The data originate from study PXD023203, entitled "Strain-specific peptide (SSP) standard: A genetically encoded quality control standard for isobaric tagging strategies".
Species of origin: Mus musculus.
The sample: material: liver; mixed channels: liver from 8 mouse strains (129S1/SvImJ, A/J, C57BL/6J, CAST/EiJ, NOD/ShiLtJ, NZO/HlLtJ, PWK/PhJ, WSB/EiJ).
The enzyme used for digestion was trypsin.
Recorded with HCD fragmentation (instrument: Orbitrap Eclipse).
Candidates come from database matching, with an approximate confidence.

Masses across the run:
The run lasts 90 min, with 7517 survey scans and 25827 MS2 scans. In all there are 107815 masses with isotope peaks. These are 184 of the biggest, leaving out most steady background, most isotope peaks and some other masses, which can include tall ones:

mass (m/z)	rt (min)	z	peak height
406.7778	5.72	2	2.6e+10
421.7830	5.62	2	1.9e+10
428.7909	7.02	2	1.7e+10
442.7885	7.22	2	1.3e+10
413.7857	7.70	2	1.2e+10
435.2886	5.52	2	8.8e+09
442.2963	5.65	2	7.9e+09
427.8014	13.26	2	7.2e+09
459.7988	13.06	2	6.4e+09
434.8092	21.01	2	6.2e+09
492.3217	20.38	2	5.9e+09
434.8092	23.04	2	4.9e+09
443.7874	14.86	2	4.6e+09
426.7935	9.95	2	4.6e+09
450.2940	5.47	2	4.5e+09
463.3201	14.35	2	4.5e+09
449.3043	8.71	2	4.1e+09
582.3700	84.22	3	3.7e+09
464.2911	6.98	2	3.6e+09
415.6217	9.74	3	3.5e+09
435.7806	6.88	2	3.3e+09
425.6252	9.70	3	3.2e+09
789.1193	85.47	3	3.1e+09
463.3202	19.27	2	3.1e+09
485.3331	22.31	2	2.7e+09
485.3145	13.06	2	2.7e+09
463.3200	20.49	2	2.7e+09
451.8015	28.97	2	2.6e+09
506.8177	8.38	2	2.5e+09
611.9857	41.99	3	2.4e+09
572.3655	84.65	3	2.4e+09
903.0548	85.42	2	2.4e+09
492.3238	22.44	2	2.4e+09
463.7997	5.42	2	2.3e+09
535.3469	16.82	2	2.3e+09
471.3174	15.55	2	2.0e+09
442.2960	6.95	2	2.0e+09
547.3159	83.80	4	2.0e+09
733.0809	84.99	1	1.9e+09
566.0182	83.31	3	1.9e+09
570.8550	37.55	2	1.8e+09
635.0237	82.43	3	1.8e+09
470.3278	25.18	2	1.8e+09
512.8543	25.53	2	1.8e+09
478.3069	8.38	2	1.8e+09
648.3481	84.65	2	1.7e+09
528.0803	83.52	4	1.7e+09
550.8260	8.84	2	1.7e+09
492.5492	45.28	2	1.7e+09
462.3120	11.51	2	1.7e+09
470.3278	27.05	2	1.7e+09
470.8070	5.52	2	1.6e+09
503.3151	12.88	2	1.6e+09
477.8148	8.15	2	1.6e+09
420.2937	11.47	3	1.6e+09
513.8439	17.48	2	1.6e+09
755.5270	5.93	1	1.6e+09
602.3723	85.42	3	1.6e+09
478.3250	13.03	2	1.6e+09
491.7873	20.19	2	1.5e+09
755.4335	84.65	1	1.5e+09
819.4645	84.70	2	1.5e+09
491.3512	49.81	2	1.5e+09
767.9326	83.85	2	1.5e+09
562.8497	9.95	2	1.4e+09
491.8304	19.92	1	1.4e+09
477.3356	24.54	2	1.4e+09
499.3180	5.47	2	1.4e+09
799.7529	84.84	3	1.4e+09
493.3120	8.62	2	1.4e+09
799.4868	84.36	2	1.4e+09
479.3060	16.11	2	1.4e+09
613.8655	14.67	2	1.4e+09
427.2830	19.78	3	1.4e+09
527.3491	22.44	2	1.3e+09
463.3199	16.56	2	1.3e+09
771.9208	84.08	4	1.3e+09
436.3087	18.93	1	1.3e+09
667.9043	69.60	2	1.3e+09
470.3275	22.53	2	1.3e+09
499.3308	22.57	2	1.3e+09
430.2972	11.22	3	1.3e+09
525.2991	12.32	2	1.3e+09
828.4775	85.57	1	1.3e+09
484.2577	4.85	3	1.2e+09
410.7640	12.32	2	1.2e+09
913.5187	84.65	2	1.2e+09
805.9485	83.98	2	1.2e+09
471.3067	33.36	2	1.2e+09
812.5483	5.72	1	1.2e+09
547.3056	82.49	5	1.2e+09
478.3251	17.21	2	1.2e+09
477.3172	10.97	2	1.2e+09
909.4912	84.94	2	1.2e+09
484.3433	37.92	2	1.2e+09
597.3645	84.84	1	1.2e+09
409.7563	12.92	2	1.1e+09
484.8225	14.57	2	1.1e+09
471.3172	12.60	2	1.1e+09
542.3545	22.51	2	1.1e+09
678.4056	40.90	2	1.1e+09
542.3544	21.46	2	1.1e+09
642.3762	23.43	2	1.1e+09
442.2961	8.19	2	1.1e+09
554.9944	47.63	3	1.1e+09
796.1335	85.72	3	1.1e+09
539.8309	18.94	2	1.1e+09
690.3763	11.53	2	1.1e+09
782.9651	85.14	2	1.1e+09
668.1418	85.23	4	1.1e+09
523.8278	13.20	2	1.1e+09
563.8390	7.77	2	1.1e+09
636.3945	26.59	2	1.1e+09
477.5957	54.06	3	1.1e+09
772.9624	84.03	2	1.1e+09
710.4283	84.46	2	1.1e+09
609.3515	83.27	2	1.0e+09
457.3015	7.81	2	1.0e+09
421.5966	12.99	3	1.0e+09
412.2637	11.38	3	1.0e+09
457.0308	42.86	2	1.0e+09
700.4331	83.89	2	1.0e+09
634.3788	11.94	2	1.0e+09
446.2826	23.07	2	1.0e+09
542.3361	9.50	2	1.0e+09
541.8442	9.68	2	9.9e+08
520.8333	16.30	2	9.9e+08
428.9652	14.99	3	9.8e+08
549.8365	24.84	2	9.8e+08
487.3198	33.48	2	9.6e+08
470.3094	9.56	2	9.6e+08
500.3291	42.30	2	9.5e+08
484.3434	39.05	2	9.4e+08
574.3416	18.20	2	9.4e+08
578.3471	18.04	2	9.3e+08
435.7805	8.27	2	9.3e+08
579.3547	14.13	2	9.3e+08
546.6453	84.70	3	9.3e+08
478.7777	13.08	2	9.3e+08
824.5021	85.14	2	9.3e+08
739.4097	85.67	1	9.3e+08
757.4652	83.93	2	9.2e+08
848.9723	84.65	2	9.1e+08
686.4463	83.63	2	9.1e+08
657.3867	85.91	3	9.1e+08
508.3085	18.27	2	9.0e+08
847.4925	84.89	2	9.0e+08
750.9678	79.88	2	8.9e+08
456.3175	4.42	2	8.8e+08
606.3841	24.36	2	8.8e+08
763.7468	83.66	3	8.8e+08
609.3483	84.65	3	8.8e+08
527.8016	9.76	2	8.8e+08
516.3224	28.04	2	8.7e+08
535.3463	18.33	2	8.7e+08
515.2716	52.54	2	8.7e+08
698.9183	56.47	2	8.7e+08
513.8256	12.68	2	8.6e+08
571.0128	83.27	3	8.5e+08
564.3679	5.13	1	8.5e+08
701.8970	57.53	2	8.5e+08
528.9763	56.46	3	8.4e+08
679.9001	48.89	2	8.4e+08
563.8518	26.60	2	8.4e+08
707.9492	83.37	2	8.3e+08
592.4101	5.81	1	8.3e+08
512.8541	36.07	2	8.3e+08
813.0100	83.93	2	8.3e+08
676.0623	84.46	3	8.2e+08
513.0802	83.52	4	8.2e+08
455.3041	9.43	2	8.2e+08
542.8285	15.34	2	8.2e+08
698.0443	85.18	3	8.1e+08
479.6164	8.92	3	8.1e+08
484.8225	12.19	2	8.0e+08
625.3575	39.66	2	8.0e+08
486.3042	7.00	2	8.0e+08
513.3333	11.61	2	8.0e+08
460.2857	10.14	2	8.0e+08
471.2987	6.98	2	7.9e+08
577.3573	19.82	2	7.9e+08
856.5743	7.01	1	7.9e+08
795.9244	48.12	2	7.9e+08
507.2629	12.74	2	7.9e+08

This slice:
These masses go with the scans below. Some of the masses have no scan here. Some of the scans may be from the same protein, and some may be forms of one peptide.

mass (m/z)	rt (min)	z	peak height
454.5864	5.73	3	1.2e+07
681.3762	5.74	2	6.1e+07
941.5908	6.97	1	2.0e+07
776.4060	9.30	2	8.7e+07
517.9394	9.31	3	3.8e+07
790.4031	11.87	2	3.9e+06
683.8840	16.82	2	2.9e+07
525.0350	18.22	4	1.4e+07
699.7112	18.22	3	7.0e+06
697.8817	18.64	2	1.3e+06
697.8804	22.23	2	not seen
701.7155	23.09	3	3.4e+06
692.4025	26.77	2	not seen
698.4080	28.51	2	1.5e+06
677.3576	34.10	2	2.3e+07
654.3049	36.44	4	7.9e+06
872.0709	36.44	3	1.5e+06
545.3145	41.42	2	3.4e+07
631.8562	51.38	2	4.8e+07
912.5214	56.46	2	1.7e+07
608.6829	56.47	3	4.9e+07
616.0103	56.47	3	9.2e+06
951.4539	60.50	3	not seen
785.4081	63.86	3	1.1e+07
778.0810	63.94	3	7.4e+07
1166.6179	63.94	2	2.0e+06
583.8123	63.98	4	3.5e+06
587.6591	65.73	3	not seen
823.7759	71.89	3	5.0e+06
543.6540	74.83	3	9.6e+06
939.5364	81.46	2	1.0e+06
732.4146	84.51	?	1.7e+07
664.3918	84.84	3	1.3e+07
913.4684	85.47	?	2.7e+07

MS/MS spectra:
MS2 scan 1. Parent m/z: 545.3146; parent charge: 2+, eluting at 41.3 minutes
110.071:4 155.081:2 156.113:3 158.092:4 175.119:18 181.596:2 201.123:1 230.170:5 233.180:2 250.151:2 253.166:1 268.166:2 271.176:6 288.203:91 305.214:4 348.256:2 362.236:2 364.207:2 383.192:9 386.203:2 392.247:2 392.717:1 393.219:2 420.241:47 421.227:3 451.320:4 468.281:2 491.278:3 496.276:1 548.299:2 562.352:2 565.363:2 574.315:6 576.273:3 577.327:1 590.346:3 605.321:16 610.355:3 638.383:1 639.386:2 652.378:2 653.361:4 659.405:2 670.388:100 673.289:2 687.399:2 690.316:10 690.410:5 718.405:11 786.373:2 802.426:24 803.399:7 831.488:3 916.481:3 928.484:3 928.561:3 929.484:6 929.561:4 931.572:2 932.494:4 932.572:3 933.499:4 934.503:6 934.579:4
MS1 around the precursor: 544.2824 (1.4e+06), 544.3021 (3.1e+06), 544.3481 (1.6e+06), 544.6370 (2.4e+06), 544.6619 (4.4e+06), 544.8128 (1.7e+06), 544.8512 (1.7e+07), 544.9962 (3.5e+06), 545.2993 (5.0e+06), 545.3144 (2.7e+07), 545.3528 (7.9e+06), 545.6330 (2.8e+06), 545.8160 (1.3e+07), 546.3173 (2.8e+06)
Candidate sequences:
1. (tmtpro)-DPGLDLR | 95%
Protein: Ester hydrolase C11orf54 homolog (Q91V76)
Annotated peaks: internal PG (155.081), y1-NH3 (158.092), y1 (175.119), internal PGL (268.166), y2-NH3 (271.176), y2 (288.203), whole tag (305.214), internal PGLD (383.192), y3-NH3 (386.203), a1 (392.247), b1 (420.241), internal PGLDL (496.276), b3 (574.315), y6-H2O (652.378), y6-NH3 (653.361), a4 (659.405), y6 (670.388), b4 (687.399), b5 (802.426)

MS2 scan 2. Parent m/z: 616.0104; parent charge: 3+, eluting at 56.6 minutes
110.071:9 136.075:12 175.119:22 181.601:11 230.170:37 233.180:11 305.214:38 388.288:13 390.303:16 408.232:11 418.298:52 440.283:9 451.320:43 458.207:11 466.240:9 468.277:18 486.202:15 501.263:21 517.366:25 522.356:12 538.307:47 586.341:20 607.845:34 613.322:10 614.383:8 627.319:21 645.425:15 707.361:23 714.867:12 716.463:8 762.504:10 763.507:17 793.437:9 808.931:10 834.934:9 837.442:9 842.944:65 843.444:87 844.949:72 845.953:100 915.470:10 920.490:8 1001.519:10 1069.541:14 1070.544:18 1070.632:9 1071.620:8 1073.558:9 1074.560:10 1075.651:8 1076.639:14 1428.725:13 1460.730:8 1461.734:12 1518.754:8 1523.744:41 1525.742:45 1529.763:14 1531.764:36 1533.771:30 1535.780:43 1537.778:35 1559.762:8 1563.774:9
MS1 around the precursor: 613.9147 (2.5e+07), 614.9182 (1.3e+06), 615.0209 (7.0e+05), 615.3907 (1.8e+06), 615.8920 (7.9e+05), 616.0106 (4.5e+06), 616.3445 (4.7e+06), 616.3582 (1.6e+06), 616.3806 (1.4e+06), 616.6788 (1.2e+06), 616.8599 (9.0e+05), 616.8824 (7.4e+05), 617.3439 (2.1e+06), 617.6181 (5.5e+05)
Candidate sequences:
1. (tmtpro)-IVQAEGEAEAAK(tmtpro) with a sodium ion in place of a proton (+21.982 Da); the site is not settled | 90%
Protein: Prohibitin-2 (Phb2, O35129)
Annotated peaks: whole tag (305.214), a1 (390.303), y5++ (408.232), b1 (418.298), y1 (451.320), y7++ (501.263), b2 (517.366), y2 (522.356), b3 (645.425), y11++ (714.867), b4 (716.463), y7 (1001.519), y11 (1428.725)

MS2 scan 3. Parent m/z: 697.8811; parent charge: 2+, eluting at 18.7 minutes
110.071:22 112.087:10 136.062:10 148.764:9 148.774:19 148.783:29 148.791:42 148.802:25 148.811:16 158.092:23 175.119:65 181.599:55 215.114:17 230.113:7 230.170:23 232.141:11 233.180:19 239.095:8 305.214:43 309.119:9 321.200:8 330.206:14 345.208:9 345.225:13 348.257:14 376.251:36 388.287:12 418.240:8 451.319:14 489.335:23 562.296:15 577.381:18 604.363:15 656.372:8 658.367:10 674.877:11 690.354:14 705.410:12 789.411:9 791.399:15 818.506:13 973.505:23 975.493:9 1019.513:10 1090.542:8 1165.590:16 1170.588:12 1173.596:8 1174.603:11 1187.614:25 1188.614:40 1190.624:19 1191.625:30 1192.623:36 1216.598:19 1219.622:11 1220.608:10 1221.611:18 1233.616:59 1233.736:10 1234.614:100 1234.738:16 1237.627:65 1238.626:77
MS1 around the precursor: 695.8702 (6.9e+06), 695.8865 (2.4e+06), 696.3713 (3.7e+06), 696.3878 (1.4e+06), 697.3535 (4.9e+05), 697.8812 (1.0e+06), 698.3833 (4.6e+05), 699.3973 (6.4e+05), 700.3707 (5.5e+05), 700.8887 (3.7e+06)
Candidate sequences:
1. (tmtpro)-ALS(fo)TQGSSVGR | 90%
Protein: Asialoglycoprotein receptor 1 (Asgr1, P34927)
Annotated peaks: Imm-R-NH3 (112.087), y1-NH3 (158.092), y1 (175.119), y2-NH3 (215.114), y2 (232.141), whole tag (305.214), a1 (348.257), b1 (376.251), y4 (418.240), b2 (489.335), y6 (562.296), b3 (604.363), y7 (690.354), b4 (705.410), y8 (791.399), y10 (1019.513)

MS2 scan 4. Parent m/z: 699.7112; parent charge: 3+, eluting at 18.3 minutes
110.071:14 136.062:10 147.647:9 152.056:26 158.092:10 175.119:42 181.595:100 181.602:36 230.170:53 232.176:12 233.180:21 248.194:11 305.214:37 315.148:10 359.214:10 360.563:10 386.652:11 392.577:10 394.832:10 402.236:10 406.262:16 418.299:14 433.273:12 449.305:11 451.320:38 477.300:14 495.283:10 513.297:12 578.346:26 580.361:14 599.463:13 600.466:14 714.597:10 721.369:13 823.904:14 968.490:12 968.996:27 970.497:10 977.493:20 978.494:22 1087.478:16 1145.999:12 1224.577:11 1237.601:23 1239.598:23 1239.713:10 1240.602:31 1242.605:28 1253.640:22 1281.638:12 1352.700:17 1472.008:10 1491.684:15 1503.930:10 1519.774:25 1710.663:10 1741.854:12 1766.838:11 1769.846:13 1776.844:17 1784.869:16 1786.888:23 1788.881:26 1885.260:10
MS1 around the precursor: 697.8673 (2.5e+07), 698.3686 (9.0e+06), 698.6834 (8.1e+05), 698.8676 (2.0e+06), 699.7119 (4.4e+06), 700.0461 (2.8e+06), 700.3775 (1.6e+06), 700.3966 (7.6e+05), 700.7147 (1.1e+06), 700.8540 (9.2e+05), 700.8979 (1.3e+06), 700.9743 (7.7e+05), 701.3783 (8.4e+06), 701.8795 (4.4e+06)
Candidate sequences:
1. (tmtpro)-TATPQQAQEVHEK(tmtpro) with a sodium ion in place of a proton (+21.982 Da) (unlocalised) | 90%
Protein: Triosephosphate isomerase (Tpi1, P17751)
Annotated peaks: Imm-H (110.071), whole tag (305.214), y3++ (359.214), b1 (406.262), a2 (449.305), y1 (451.320), b2 (477.300), b3 (578.346), y2 (580.361), b12++ (823.904), a9 (1253.640), b9 (1281.638), y10 (1519.774)

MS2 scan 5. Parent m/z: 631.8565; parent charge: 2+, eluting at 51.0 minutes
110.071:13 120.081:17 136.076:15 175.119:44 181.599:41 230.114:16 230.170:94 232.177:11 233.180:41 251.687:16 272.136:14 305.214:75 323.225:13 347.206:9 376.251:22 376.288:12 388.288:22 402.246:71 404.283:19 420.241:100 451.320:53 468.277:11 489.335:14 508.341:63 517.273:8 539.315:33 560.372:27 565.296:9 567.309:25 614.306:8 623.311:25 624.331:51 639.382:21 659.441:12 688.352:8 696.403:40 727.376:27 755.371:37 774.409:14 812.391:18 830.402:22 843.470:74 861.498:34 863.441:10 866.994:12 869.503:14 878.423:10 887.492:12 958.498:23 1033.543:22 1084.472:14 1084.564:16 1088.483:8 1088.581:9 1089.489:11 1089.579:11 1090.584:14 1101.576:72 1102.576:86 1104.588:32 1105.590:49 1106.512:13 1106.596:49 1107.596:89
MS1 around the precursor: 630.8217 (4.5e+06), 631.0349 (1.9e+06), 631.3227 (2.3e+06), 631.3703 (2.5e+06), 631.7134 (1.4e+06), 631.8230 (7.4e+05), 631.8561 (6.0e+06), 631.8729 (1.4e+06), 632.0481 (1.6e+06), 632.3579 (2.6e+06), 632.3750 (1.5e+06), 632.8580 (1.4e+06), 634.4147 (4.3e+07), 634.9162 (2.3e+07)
Candidate sequences: no confident match

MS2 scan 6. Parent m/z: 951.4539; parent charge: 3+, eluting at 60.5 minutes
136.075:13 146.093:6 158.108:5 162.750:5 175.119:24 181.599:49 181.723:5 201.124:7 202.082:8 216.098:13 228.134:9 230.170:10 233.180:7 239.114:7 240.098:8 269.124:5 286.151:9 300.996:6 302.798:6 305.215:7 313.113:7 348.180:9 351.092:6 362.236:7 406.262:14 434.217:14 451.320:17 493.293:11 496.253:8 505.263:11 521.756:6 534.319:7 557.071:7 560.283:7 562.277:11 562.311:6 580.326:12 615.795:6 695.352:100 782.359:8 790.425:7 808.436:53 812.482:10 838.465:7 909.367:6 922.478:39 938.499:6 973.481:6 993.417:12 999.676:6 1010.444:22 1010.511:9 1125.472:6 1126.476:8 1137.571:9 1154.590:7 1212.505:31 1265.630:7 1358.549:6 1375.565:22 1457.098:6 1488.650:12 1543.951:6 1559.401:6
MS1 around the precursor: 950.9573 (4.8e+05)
Candidate sequences:
1. (tmtpro)-TSSDLNSQQVLYSDNNGYQMQR | 99%
Protein: Epididymis-specific alpha-mannosidase (Man2b2, O54782)
Annotated peaks: Imm-Y (136.075), y1 (175.119), internal NS (202.082), internal SQ (216.098), internal LN (228.134), y2-NH3 (286.151), whole tag (305.215), b1 (406.262), y3 (434.217), b2 (493.293), y4 (562.277), b3-H2O (562.311), b3 (580.326), b4 (695.352), y6 (782.359), b5-H2O (790.425), b5 (808.436), b6 (922.478), y8-NH3 (993.417), y8 (1010.444), y9 (1125.472), y9 isotope (1126.476), b8 (1137.571), y10 (1212.505), b9 (1265.630), y11-NH3 (1358.549), y11 (1375.565), y12 (1488.650)

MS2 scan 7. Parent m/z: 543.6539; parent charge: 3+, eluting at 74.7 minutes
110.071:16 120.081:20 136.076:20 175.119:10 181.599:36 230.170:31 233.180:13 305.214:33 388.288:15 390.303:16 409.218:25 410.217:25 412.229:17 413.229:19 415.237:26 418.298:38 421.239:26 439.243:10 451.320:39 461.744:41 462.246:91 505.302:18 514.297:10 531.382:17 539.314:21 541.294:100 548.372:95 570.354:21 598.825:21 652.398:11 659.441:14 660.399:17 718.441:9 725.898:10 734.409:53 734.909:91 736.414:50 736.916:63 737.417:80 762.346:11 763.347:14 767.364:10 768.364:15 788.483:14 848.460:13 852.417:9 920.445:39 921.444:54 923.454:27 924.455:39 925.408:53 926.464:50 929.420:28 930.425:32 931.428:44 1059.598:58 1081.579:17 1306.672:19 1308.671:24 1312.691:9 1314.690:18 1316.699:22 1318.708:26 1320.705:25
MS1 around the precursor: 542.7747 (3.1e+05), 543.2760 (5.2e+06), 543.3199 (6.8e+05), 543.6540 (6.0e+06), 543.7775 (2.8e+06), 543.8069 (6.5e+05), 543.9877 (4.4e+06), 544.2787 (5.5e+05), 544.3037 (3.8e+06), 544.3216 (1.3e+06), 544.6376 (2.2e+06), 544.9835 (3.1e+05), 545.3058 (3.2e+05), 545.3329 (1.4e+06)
Candidate sequences:
1. (tmtpro)-ILQEGVDPK(tmtpro), carrying a sodium ion in place of a proton (+21.982 Da) at an undetermined site | 90%
Protein: Trifunctional enzyme subunit alpha, mitochondrial (Hadha, Q8BMS1)
Annotated peaks: whole tag (305.214), a1 (390.303), b1 (418.298), y5++ (421.239), y1 (451.320), b2 (531.382), y2 (548.372), b3 (659.441), b4 (788.483), b7 (1081.579)

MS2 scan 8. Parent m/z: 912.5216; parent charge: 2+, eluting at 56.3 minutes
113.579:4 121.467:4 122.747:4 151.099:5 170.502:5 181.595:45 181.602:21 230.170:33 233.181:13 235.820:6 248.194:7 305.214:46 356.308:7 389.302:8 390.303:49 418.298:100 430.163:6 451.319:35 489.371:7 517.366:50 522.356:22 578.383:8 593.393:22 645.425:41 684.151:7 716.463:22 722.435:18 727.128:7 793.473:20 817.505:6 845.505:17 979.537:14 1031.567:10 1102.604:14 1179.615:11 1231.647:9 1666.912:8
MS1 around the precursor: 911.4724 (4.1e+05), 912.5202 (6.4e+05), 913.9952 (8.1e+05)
Compared with scan 2, the neutral mass is about 21.98 Da lighter. Shared peaks include scan 2's b1, b2, b3, b4, y1 and y2. Shifted by that mass: scan 2's y7 to 979.537.
Candidate sequences:
1. (tmtpro)-IVQAEGEAEAAK(tmtpro) | 99%
Protein: Prohibitin-2 (Phb2, O35129)
Annotated peaks: whole tag (305.214), a1 (390.303), b1 (418.298), y1 (451.319), a2 (489.371), b2 (517.366), y2 (522.356), y3 (593.393), b3 (645.425), b4 (716.463), y4 (722.435), y5 (793.473), a5 (817.505), b5 (845.505), y7 (979.537), b7 (1031.567), b8 (1102.604), y9 (1179.615), b9 (1231.647)

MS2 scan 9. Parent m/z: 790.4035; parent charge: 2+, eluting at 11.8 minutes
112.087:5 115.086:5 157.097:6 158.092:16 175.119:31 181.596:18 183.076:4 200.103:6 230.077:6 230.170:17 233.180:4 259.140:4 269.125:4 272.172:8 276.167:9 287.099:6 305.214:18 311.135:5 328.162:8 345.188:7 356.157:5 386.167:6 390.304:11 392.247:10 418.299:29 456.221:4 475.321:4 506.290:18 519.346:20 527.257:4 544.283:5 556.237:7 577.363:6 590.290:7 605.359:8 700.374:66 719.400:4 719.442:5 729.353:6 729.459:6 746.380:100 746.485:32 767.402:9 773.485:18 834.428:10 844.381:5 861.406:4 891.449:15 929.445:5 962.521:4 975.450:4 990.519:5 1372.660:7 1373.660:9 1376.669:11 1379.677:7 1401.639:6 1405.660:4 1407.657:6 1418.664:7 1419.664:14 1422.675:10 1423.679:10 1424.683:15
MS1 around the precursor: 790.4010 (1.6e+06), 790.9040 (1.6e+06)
Candidate sequences:
1. (tmtpro)-SNVNDGVAQS(fo)TR | 85%
Protein: Triosephosphate isomerase (Tpi1, P17751)
Annotated peaks: Imm-R-NH3 (112.087), y1-NH3 (158.092), y1 (175.119), y2-NH3 (259.140), y2 (276.167), internal NDG (287.099), whole tag (305.214), internal NVN (328.162), internal VNDG (386.167), b1 (392.247), b2 (506.290), a3 (577.363), y5 (590.290), b3 (605.359), b4 (719.400), y7-NH3 (729.353), y7 (746.380), b5 (834.428), y8-NH3 (844.381), y8 (861.406), b6 (891.449), a7 (962.521), y9 (975.450), b7 (990.519)

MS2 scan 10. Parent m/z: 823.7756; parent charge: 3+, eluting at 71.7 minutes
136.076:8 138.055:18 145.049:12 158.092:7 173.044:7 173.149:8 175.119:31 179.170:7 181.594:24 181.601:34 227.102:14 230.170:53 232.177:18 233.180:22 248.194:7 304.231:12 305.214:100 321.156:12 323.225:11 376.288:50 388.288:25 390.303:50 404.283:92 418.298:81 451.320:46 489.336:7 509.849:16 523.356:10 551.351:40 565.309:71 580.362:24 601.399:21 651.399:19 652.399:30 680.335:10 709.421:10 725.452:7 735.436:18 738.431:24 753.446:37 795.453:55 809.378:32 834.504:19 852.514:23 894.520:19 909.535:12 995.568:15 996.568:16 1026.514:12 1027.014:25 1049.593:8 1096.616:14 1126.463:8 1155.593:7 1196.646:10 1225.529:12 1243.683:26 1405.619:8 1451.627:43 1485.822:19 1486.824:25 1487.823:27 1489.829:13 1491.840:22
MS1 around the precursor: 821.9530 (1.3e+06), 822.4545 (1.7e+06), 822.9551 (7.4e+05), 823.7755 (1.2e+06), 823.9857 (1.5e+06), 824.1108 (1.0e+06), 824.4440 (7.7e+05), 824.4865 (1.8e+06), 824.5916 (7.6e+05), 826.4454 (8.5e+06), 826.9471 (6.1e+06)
Candidate sequences:
1. (tmtpro)-LPAK(tmtpro)PEVS(fo)SDEDVQYR | 45%
2. (tmtpro)-LPAK(tmtpro)PEVSS(fo)DEDVQYR | 45%
Positional isomers that this scan does not fully resolve.
Protein: Trifunctional enzyme subunit alpha, mitochondrial (Hadha, Q8BMS1)
Annotated peaks (best match): Imm-Y (136.076), y1-NH3 (158.092), y1 (175.119), whole tag (305.214), y2-NH3 (321.156), a1 (390.303), b1 (418.298), b4++ (509.849), y4 (565.309), internal PAK(tmtpro) (601.399), y5 (680.335), y6 (809.378), y15++ (1026.514), y15++ isotope (1027.014), y9 (1126.463), y10 (1225.529), y12 (1451.627)

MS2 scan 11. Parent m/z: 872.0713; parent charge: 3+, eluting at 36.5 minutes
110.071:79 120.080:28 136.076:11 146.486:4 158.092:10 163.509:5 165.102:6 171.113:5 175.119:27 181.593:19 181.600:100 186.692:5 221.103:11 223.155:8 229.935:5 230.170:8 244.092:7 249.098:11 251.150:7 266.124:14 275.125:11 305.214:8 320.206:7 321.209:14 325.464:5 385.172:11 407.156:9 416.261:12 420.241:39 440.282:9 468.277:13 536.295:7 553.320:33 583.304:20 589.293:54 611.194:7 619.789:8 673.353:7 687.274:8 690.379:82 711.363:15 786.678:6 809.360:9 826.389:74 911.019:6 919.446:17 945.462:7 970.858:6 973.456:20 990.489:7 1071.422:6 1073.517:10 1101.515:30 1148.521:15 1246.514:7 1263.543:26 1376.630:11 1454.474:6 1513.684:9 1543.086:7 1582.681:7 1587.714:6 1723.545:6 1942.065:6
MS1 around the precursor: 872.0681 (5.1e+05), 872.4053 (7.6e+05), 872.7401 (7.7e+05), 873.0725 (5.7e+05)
Candidate sequences:
1. (tmtpro)-DYQDFQHLDNDNDHHQLR | 99%
Protein: Asialoglycoprotein receptor 1 (Asgr1, P34927)
Annotated peaks: Imm-H (110.071), Imm-F (120.080), Imm-Y (136.076), y1-NH3 (158.092), y1 (175.119), internal HL-CO (223.155), internal QD (244.092), internal HL (251.150), internal QH (266.124), internal HH (275.125), whole tag (305.214), internal YQD (407.156), y3 (416.261), b1 (420.241), y4-NH3 (536.295), y4 (553.320), b2 (583.304), b7++ (619.789), y5-NH3 (673.353), y5 (690.379), b3 (711.363), b4-NH3 (809.360), b4 (826.389), y7 (919.446), a5 (945.462), b5 (973.456), a6 (1073.517), b6 (1101.515), y9 (1148.521), y10-NH3 (1246.514), y10 (1263.543), y11 (1376.630), y12 (1513.684)

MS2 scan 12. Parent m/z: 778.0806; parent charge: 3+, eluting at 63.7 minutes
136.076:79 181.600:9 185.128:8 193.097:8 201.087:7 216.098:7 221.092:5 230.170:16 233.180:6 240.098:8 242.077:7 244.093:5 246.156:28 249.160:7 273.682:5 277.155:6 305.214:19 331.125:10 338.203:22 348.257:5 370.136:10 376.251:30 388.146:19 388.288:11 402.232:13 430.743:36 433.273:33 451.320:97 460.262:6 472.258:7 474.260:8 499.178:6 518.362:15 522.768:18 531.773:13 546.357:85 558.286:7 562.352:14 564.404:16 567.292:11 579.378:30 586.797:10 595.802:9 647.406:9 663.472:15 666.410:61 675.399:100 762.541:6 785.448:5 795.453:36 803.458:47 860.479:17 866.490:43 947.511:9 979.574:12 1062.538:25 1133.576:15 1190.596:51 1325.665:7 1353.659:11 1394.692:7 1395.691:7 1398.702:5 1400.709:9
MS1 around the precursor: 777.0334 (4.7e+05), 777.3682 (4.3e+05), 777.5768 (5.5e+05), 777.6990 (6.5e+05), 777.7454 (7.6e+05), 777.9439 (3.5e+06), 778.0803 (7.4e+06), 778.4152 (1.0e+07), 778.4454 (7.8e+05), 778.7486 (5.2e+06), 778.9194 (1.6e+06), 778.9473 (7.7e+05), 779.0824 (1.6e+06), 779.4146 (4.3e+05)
Candidate sequences:
1. (tmtpro)-AGLEQGSDAGYLAESQK(tmtpro) | 99%
Protein: Trifunctional enzyme subunit alpha, mitochondrial (Hadha, Q8BMS1)
Annotated peaks: Imm-Y (136.076), internal LA (185.128), internal GY-CO (193.097), internal AE (201.087), internal SQ (216.098), internal GY (221.092), internal DAG (244.093), internal YL-CO (249.160), internal YL (277.155), whole tag (305.214), internal GSDA (331.125), a1 (348.257), b1 (376.251), internal QGSD (388.146), b2 (433.273), y1 (451.320), a3 (518.362), b3 (546.357), y2-NH3 (562.352), y2 (579.378), a4 (647.406), y3 (666.410), b4 (675.399), b5-H2O (785.448), y4 (795.453), b5 (803.458), b6 (860.479), y5 (866.490), b7 (947.511), y6 (979.574), b8 (1062.538), b9 (1133.576), b10 (1190.596), a11 (1325.665), b11 (1353.659)

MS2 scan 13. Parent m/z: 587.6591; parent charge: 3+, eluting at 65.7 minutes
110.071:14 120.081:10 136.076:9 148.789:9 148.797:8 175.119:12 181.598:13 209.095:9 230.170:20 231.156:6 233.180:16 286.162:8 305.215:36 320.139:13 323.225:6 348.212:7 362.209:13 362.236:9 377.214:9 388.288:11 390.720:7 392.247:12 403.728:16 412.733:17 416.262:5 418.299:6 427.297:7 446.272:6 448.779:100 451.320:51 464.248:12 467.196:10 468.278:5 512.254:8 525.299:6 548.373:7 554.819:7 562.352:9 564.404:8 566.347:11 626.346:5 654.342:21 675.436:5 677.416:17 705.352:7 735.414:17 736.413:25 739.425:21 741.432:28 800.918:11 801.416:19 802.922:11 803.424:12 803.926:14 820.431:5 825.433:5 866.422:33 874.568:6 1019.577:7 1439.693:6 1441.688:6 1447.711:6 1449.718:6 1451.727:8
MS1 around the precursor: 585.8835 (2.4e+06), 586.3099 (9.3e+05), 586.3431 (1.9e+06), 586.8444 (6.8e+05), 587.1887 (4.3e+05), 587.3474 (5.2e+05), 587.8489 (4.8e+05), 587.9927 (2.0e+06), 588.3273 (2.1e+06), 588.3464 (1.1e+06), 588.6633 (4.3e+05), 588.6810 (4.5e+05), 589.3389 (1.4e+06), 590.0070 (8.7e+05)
Candidate sequences:
1. (tmtpro)-HEVTAVFAADAVAR | 65%
Protein: 2-hydroxyacyl-CoA lyase 2 (Ilvbl, Q8BU33), if the peptide is right
Annotated peaks: Imm-H (110.071), Imm-F (120.081), y1 (175.119), b2++ (286.162), whole tag (305.215), b4-H2O++ (377.214), b5-H2O++ (412.733), y4 (416.262), y8 (820.431)

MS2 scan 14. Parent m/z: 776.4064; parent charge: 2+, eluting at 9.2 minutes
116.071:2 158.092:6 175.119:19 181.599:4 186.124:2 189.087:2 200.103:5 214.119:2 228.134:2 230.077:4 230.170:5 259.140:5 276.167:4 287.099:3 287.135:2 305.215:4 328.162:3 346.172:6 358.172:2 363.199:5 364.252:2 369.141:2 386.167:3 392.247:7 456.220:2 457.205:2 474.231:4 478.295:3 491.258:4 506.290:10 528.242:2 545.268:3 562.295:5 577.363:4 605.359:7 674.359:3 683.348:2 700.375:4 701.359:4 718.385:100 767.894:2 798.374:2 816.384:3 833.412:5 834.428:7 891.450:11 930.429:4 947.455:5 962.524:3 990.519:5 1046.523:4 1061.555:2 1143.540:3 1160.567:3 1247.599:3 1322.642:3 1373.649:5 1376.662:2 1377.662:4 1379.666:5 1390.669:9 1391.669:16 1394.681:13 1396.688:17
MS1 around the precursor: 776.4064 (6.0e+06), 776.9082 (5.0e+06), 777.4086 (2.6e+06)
Against scan 9, the neutral mass is about 27.99 Da lighter. Shared peaks include that scan's b1, b2, b3, b5, b6, b7, y1 and y2. Shifted by that mass: that scan's y5 to 562.295, y7 to 718.385, y8 to 833.412, y9 to 947.455.
Candidate sequences:
1. (tmtpro)-SNVNDGVAQSTR | 99%
Protein: Triosephosphate isomerase (Tpi1, P17751)
Annotated peaks: y1-NH3 (158.092), y1 (175.119), internal NV-CO (186.124), internal ST (189.087), internal AQ (200.103), internal NV (214.119), internal GVA (228.134), internal ND (230.077), y2-NH3 (259.140), y2 (276.167), internal NDG (287.099), internal AQS (287.135), whole tag (305.215), internal NVN (328.162), y3-NH3 (346.172), y3 (363.199), a1 (364.252), internal VNDG (386.167), b1 (392.247), y9++ (474.231), a2 (478.295), y4 (491.258), b2 (506.290), y5-NH3 (545.268), y5 (562.295), a3 (577.363), b3 (605.359), y7-H2O (700.375), y7-NH3 (701.359), y7 (718.385), parent-NH3++ (767.894), y8-NH3 (816.384), y8 (833.412), b5 (834.428), b6 (891.450), y9-NH3 (930.429), y9 (947.455), a7 (962.524), b7 (990.519), y10 (1046.523), b8 (1061.555), y11-NH3 (1143.540), y11 (1160.567)

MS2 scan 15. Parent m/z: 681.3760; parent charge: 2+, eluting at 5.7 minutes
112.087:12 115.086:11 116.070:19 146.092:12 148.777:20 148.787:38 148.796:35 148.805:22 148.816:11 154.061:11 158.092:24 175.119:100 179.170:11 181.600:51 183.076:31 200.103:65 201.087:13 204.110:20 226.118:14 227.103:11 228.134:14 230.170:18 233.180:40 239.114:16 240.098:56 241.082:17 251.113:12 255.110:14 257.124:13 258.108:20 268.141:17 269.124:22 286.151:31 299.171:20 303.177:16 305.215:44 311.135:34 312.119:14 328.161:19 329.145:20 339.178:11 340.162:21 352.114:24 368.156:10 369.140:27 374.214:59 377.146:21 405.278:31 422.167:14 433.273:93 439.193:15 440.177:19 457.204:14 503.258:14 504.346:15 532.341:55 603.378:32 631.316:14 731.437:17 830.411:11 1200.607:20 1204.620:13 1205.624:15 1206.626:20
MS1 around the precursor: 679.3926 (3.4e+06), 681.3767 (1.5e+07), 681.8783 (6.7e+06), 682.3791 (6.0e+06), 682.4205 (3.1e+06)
Candidate sequences:
1. (tmtpro)-QVAQQEAQR | 99%
Protein: Prohibitin-2 (Phb2, O35129)
Annotated peaks: Imm-R-NH3 (112.087), y1-NH3 (158.092), y1 (175.119), y2-NH3 (286.151), internal VAQ (299.171), y2 (303.177), whole tag (305.215), internal QEA-H2O (311.135), internal AQQ (328.161), internal QEA (329.145), y3 (374.214), a1 (405.278), b1 (433.273), internal AQQE (457.204), y4 (503.258), a2 (504.346), b2 (532.341), b3 (603.378), y5 (631.316), b4 (731.437), y7 (830.411)

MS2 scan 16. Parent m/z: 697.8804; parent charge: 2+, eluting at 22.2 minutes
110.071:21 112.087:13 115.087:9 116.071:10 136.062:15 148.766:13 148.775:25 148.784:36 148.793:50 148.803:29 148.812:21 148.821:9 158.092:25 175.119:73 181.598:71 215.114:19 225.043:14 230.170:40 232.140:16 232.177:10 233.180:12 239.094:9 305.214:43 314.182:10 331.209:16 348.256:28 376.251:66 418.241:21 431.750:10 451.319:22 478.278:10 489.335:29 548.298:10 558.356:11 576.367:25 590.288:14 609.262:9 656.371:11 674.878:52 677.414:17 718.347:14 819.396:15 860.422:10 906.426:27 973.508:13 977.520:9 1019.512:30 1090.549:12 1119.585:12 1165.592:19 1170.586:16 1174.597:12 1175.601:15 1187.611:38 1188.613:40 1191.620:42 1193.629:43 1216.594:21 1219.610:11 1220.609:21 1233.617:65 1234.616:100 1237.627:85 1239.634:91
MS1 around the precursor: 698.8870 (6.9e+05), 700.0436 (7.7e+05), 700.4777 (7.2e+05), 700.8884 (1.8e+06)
The same precursor as scan 3, but 4 min later. A modification may sit on another residue here, which would move the fragments between the two sites. Recurring here: scan 3's b1, b2, y1, y2, y4 and y10.
Candidate sequences:
1. (tmtpro)-ALSTQGS(fo)SVGR | 85%
Protein: Asialoglycoprotein receptor 1 (Asgr1, P34927)
Annotated peaks: Imm-R-NH3 (112.087), y1-NH3 (158.092), y1 (175.119), y2-NH3 (215.114), y2 (232.140), whole tag (305.214), y3-NH3 (314.182), y3 (331.209), a1 (348.256), b1 (376.251), y4 (418.241), b2 (489.335), b3-H2O (558.356), b3 (576.367), y6 (590.288), b4 (677.414), y7 (718.347), y8 (819.396), y9 (906.426), b7 (977.520), y10 (1019.512)

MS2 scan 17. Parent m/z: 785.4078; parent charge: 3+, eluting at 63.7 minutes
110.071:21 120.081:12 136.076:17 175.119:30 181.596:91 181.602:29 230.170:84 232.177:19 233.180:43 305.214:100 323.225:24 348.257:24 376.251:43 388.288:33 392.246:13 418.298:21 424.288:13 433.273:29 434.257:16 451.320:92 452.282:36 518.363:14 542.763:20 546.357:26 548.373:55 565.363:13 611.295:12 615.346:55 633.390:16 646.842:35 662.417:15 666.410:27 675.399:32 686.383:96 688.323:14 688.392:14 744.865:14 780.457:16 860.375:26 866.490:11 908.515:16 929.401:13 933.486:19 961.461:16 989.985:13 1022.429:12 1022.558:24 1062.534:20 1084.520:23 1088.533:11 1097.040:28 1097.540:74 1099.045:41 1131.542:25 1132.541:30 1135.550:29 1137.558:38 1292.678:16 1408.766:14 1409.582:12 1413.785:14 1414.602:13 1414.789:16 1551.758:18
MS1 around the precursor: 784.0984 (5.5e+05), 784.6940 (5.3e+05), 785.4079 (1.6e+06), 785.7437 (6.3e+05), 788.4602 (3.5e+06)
Candidate sequences: none found

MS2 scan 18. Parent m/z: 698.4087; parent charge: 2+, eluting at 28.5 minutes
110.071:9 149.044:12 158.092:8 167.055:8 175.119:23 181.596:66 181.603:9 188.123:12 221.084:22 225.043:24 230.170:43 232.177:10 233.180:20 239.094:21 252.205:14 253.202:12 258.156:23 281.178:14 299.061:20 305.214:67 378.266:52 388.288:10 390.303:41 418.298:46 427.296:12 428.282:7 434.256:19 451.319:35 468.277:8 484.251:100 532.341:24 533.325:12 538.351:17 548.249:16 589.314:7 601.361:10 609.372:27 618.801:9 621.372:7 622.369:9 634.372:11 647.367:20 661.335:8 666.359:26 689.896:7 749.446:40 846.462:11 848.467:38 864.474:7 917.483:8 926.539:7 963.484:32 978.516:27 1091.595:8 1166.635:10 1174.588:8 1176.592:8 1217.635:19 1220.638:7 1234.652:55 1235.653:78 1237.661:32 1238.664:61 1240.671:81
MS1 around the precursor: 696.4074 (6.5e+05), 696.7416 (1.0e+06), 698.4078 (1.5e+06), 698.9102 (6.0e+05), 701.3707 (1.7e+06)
Candidate sequences:
1. (tmtpro)-INS(fo)PNSK(tmtpro) | 90%
Protein: Trifunctional enzyme subunit alpha, mitochondrial (Hadha, Q8BMS1)
Annotated peaks: whole tag (305.214), a1 (390.303), b1 (418.298), y1 (451.319), b2 (532.341), y2 (538.351), b3 (647.367), parent-NH3++ (689.896), y4 (749.446), y5-H2O (846.462), y5 (864.474), y6 (978.516)

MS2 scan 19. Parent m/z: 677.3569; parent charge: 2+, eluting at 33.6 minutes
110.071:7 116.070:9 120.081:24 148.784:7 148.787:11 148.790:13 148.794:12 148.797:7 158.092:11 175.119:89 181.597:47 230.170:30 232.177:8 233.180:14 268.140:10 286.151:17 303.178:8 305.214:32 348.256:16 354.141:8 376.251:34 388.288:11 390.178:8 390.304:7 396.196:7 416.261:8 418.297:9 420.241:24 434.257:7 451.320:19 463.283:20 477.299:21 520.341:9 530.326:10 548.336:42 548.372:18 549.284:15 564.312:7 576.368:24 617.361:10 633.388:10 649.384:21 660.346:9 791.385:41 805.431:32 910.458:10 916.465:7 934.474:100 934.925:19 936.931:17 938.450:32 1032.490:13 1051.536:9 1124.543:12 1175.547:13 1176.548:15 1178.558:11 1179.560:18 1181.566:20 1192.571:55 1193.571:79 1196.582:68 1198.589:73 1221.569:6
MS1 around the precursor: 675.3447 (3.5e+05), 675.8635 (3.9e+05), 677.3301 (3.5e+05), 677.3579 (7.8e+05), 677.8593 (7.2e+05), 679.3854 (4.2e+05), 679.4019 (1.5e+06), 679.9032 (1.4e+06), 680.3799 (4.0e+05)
Candidate sequences:
1. (tmtpro)-DEQNFLQR | 99%
Protein: Asialoglycoprotein receptor 1 (Asgr1, P34927)
Annotated peaks: Imm-F (120.081), y1-NH3 (158.092), y1 (175.119), y2-NH3 (286.151), y2 (303.178), whole tag (305.214), internal QNF (390.178), y3 (416.261), b1 (420.241), b2 (549.284), y5-NH3 (660.346), b4 (791.385), y6 (805.431), a5 (910.458), y7-H2O (916.465), y7 (934.474), b5 (938.450), b6 (1051.536)

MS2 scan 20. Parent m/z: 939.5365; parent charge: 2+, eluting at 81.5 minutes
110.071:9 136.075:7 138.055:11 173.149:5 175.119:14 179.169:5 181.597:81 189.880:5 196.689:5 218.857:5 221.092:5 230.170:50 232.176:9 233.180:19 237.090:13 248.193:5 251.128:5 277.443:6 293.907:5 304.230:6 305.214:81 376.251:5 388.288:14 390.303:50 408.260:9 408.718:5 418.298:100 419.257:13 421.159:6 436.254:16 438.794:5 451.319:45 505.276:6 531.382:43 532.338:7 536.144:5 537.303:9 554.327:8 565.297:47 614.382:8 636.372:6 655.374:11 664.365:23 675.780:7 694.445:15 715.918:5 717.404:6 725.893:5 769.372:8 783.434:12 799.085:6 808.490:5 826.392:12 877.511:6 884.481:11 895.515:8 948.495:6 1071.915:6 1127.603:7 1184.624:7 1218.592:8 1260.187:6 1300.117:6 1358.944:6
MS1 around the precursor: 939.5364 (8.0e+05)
Candidate sequences:
1. (tmtpro)-IIYGGSVTGATCK(tmtpro) | 99%
Protein: Triosephosphate isomerase (Tpi1, P17751)
Annotated peaks: Imm-Y (136.075), whole tag (305.214), a1 (390.303), b1 (418.298), y1 (451.319), b2 (531.382), y2-NH3 (537.303), y2 (554.327), y3 (655.374), b3 (694.445), y5 (783.434), b5 (808.490), b6-H2O (877.511), y6 (884.481), b6 (895.515), y9 (1127.603), y10 (1184.624)

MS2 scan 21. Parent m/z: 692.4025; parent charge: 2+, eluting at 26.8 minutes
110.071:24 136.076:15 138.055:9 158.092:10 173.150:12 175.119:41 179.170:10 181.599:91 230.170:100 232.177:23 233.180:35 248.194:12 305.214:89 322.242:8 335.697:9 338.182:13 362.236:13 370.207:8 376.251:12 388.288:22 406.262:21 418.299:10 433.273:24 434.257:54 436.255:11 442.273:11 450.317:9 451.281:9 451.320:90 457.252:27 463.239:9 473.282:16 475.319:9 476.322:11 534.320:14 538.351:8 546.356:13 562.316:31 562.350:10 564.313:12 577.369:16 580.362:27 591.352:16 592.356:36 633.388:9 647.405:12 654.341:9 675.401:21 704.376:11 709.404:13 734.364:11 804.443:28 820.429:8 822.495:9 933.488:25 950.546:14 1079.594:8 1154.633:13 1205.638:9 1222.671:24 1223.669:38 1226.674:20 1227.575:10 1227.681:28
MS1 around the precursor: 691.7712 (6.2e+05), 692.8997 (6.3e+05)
Candidate sequences:
1. (tmtpro)-EAGIT(fo)EK(tmtpro) | 90%
Protein: Triosephosphate isomerase (Tpi1, P17751)
Annotated peaks: whole tag (305.214), a1 (406.262), b1 (434.257), y1 (451.320), a3 (534.320), b3 (562.316), y2-H2O (562.350), y2 (580.362), a4 (647.405), b4 (675.401), y3 (709.404), b5 (804.443), y4 (822.495), b6 (933.488), y6 (950.546)

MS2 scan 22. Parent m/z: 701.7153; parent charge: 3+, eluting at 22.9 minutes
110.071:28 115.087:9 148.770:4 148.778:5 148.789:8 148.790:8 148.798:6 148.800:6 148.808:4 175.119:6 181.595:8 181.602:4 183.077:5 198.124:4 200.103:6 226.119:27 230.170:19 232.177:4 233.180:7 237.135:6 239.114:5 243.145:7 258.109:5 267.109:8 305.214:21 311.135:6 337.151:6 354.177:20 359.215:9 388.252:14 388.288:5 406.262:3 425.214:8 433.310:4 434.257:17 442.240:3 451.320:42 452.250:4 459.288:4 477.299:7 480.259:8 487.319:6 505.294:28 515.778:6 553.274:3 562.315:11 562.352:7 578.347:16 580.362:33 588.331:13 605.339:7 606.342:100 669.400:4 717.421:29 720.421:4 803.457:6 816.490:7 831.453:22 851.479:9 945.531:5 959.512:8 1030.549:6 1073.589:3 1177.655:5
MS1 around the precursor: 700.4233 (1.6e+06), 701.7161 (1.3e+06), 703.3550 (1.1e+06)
Against scan 4, this peptide measures about 6.01 Da heavier. Shared peaks include scan 4's b1, b2, y1, y2 and y3++.
Candidate sequences:
1. (tmtpro)-TAT(fo)PQQAQEVHEK(tmtpro) | 70%
2. (tmtpro)-T(fo)ATPQQAQEVHEK(tmtpro) | 20%
Positional isomers that this scan does not fully resolve.
Protein: Triosephosphate isomerase (Tpi1, P17751)
Annotated peaks (best match): Imm-H (110.071), internal PQ-CO (198.124), internal QA (200.103), internal PQ (226.119), internal VH (237.135), internal HE-CO (239.114), internal QE (258.109), internal HE (267.109), whole tag (305.214), internal PQQ (354.177), y3++ (359.215), b1 (406.262), internal PQQA (425.214), y1-H2O (433.310), y1 (451.320), b2-H2O (459.288), b2 (477.299), internal PQQAQ (553.274), y2-H2O (562.352), a3 (578.347), y2 (580.362), b3-H2O (588.331), b3 (606.342), y3 (717.421), a5 (803.457), y4 (816.490), b5 (831.453), y5 (945.531), b6 (959.512), b7 (1030.549), y6 (1073.589)

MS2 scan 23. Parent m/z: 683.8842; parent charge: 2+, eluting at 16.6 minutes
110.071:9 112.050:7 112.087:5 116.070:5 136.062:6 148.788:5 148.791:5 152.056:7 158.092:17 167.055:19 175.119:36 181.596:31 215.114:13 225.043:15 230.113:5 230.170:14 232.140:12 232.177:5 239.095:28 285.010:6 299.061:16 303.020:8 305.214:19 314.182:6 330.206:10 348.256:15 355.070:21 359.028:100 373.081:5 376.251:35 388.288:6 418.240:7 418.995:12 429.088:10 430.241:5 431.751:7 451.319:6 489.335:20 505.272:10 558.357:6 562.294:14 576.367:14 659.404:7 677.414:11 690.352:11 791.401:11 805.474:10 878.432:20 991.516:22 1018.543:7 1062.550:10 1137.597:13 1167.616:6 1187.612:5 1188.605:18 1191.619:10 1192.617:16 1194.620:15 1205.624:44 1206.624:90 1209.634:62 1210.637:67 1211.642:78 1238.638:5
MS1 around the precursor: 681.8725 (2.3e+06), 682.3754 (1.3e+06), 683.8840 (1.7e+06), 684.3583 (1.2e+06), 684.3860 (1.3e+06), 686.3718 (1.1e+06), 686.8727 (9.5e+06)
Against scan 16, the neutral mass is about 27.99 Da lighter. Shared peaks include scan 16's b1, b2, b3, b4, y1, y2 and y4. Moved by the same mass: scan 16's y6 to 562.294, y7 to 690.352, y8 to 791.401, y9 to 878.432, y10 to 991.516.
Candidate sequences:
1. (tmtpro)-ALSTQGSSVGR | 99%
Protein: Asialoglycoprotein receptor 1 (Asgr1, P34927)
Annotated peaks: Imm-R-NH3 (112.087), y1-NH3 (158.092), y1 (175.119), y2-NH3 (215.114), y2 (232.140), whole tag (305.214), y3-NH3 (314.182), a1 (348.256), b1 (376.251), y4 (418.240), b2 (489.335), y5 (505.272), b3-H2O (558.357), y6 (562.294), b3 (576.367), b4-H2O (659.404), b4 (677.414), y7 (690.352), y8 (791.401), b5 (805.474), y9 (878.432), y10 (991.516), b8-H2O (1018.543)

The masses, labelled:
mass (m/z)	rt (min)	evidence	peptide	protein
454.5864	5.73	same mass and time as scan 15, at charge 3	(tmtpro)-QVAQQEAQR	Phb2
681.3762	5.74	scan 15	(tmtpro)-QVAQQEAQR	Phb2
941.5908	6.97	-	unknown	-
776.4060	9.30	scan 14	(tmtpro)-SNVNDGVAQSTR	Tpi1
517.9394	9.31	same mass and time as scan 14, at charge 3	(tmtpro)-SNVNDGVAQSTR	Tpi1
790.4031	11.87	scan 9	(tmtpro)-SNVNDGVAQS(fo)TR	Tpi1
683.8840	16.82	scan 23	(tmtpro)-ALSTQGSSVGR	Asgr1
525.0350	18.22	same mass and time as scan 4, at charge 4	(tmtpro)-TATPQQAQEVHEK(tmtpro) plus a sodium ion in place of a proton (+21.982 Da), site not determined	Tpi1
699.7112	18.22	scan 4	(tmtpro)-TATPQQAQEVHEK(tmtpro) with a sodium ion in place of a proton (+21.982 Da); the site is not settled	Tpi1
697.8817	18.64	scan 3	(tmtpro)-ALS(fo)TQGSSVGR	Asgr1
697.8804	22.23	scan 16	(tmtpro)-ALSTQGS(fo)SVGR	Asgr1
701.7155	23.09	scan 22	(tmtpro)-TAT(fo)PQQAQEVHEK(tmtpro) (site uncertain)	Tpi1
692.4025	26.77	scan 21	(tmtpro)-EAGIT(fo)EK(tmtpro)	Tpi1
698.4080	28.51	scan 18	(tmtpro)-INS(fo)PNSK(tmtpro)	Hadha
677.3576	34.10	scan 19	(tmtpro)-DEQNFLQR	Asgr1
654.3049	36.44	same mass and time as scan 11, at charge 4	(tmtpro)-DYQDFQHLDNDNDHHQLR	Asgr1
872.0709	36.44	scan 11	(tmtpro)-DYQDFQHLDNDNDHHQLR	Asgr1
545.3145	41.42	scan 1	(tmtpro)-DPGLDLR	Ester hydrolase C11orf54 homolog (Q91V76)
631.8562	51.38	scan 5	unknown	-
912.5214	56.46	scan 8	(tmtpro)-IVQAEGEAEAAK(tmtpro)	Phb2
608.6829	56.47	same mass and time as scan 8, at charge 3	(tmtpro)-IVQAEGEAEAAK(tmtpro)	Phb2
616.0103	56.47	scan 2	(tmtpro)-IVQAEGEAEAAK(tmtpro) with a sodium ion in place of a proton (+21.982 Da); the site is not settled	Phb2
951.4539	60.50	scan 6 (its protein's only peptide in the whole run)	(tmtpro)-TSSDLNSQQVLYSDNNGYQMQR	Man2b2 (rests on one peptide)
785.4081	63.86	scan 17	unknown	-
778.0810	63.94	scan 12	(tmtpro)-AGLEQGSDAGYLAESQK(tmtpro)	Hadha
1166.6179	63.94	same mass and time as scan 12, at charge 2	(tmtpro)-AGLEQGSDAGYLAESQK(tmtpro)	Hadha
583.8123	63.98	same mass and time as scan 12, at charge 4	(tmtpro)-AGLEQGSDAGYLAESQK(tmtpro)	Hadha
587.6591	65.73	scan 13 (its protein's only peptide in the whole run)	(tmtpro)-HEVTAVFAADAVAR (uncertain)	Ilvbl, if the peptide is right (rests on one peptide)
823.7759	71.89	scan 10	(tmtpro)-LPAK(tmtpro)PEVS(fo)SDEDVQYR (site uncertain)	Hadha
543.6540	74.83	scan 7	(tmtpro)-ILQEGVDPK(tmtpro), carrying a sodium ion in place of a proton (+21.982 Da) at an undetermined site	Hadha
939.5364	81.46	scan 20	(tmtpro)-IIYGGSVTGATCK(tmtpro)	Tpi1
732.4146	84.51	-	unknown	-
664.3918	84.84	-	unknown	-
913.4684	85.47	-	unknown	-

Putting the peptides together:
- Scans 2, 8 and 15: 2 peptides of Prohibitin-2 (Phb2, O35129). These scans cover residues 201-209 and 225-236 of its 299 residues.
- Scans 3, 11, 16, 19 and 23: 3 peptides of Asialoglycoprotein receptor 1 (Asgr1, P34927). These scans cover residues 4-21, 89-99 and 195-202 of its 284 residues.
- Scans 4, 9, 14, 20, 21 and 22: 4 peptides of Triosephosphate isomerase (Tpi1, P17751). These scans cover residues 136-142, 176-188 and 195-219 of its 249 residues.
- Scans 7, 10, 12 and 18: 4 peptides of Trifunctional enzyme subunit alpha, mitochondrial (Hadha, Q8BMS1). These scans cover residues 54-60, 310-326, 561-569 and 661-676 of its 763 residues.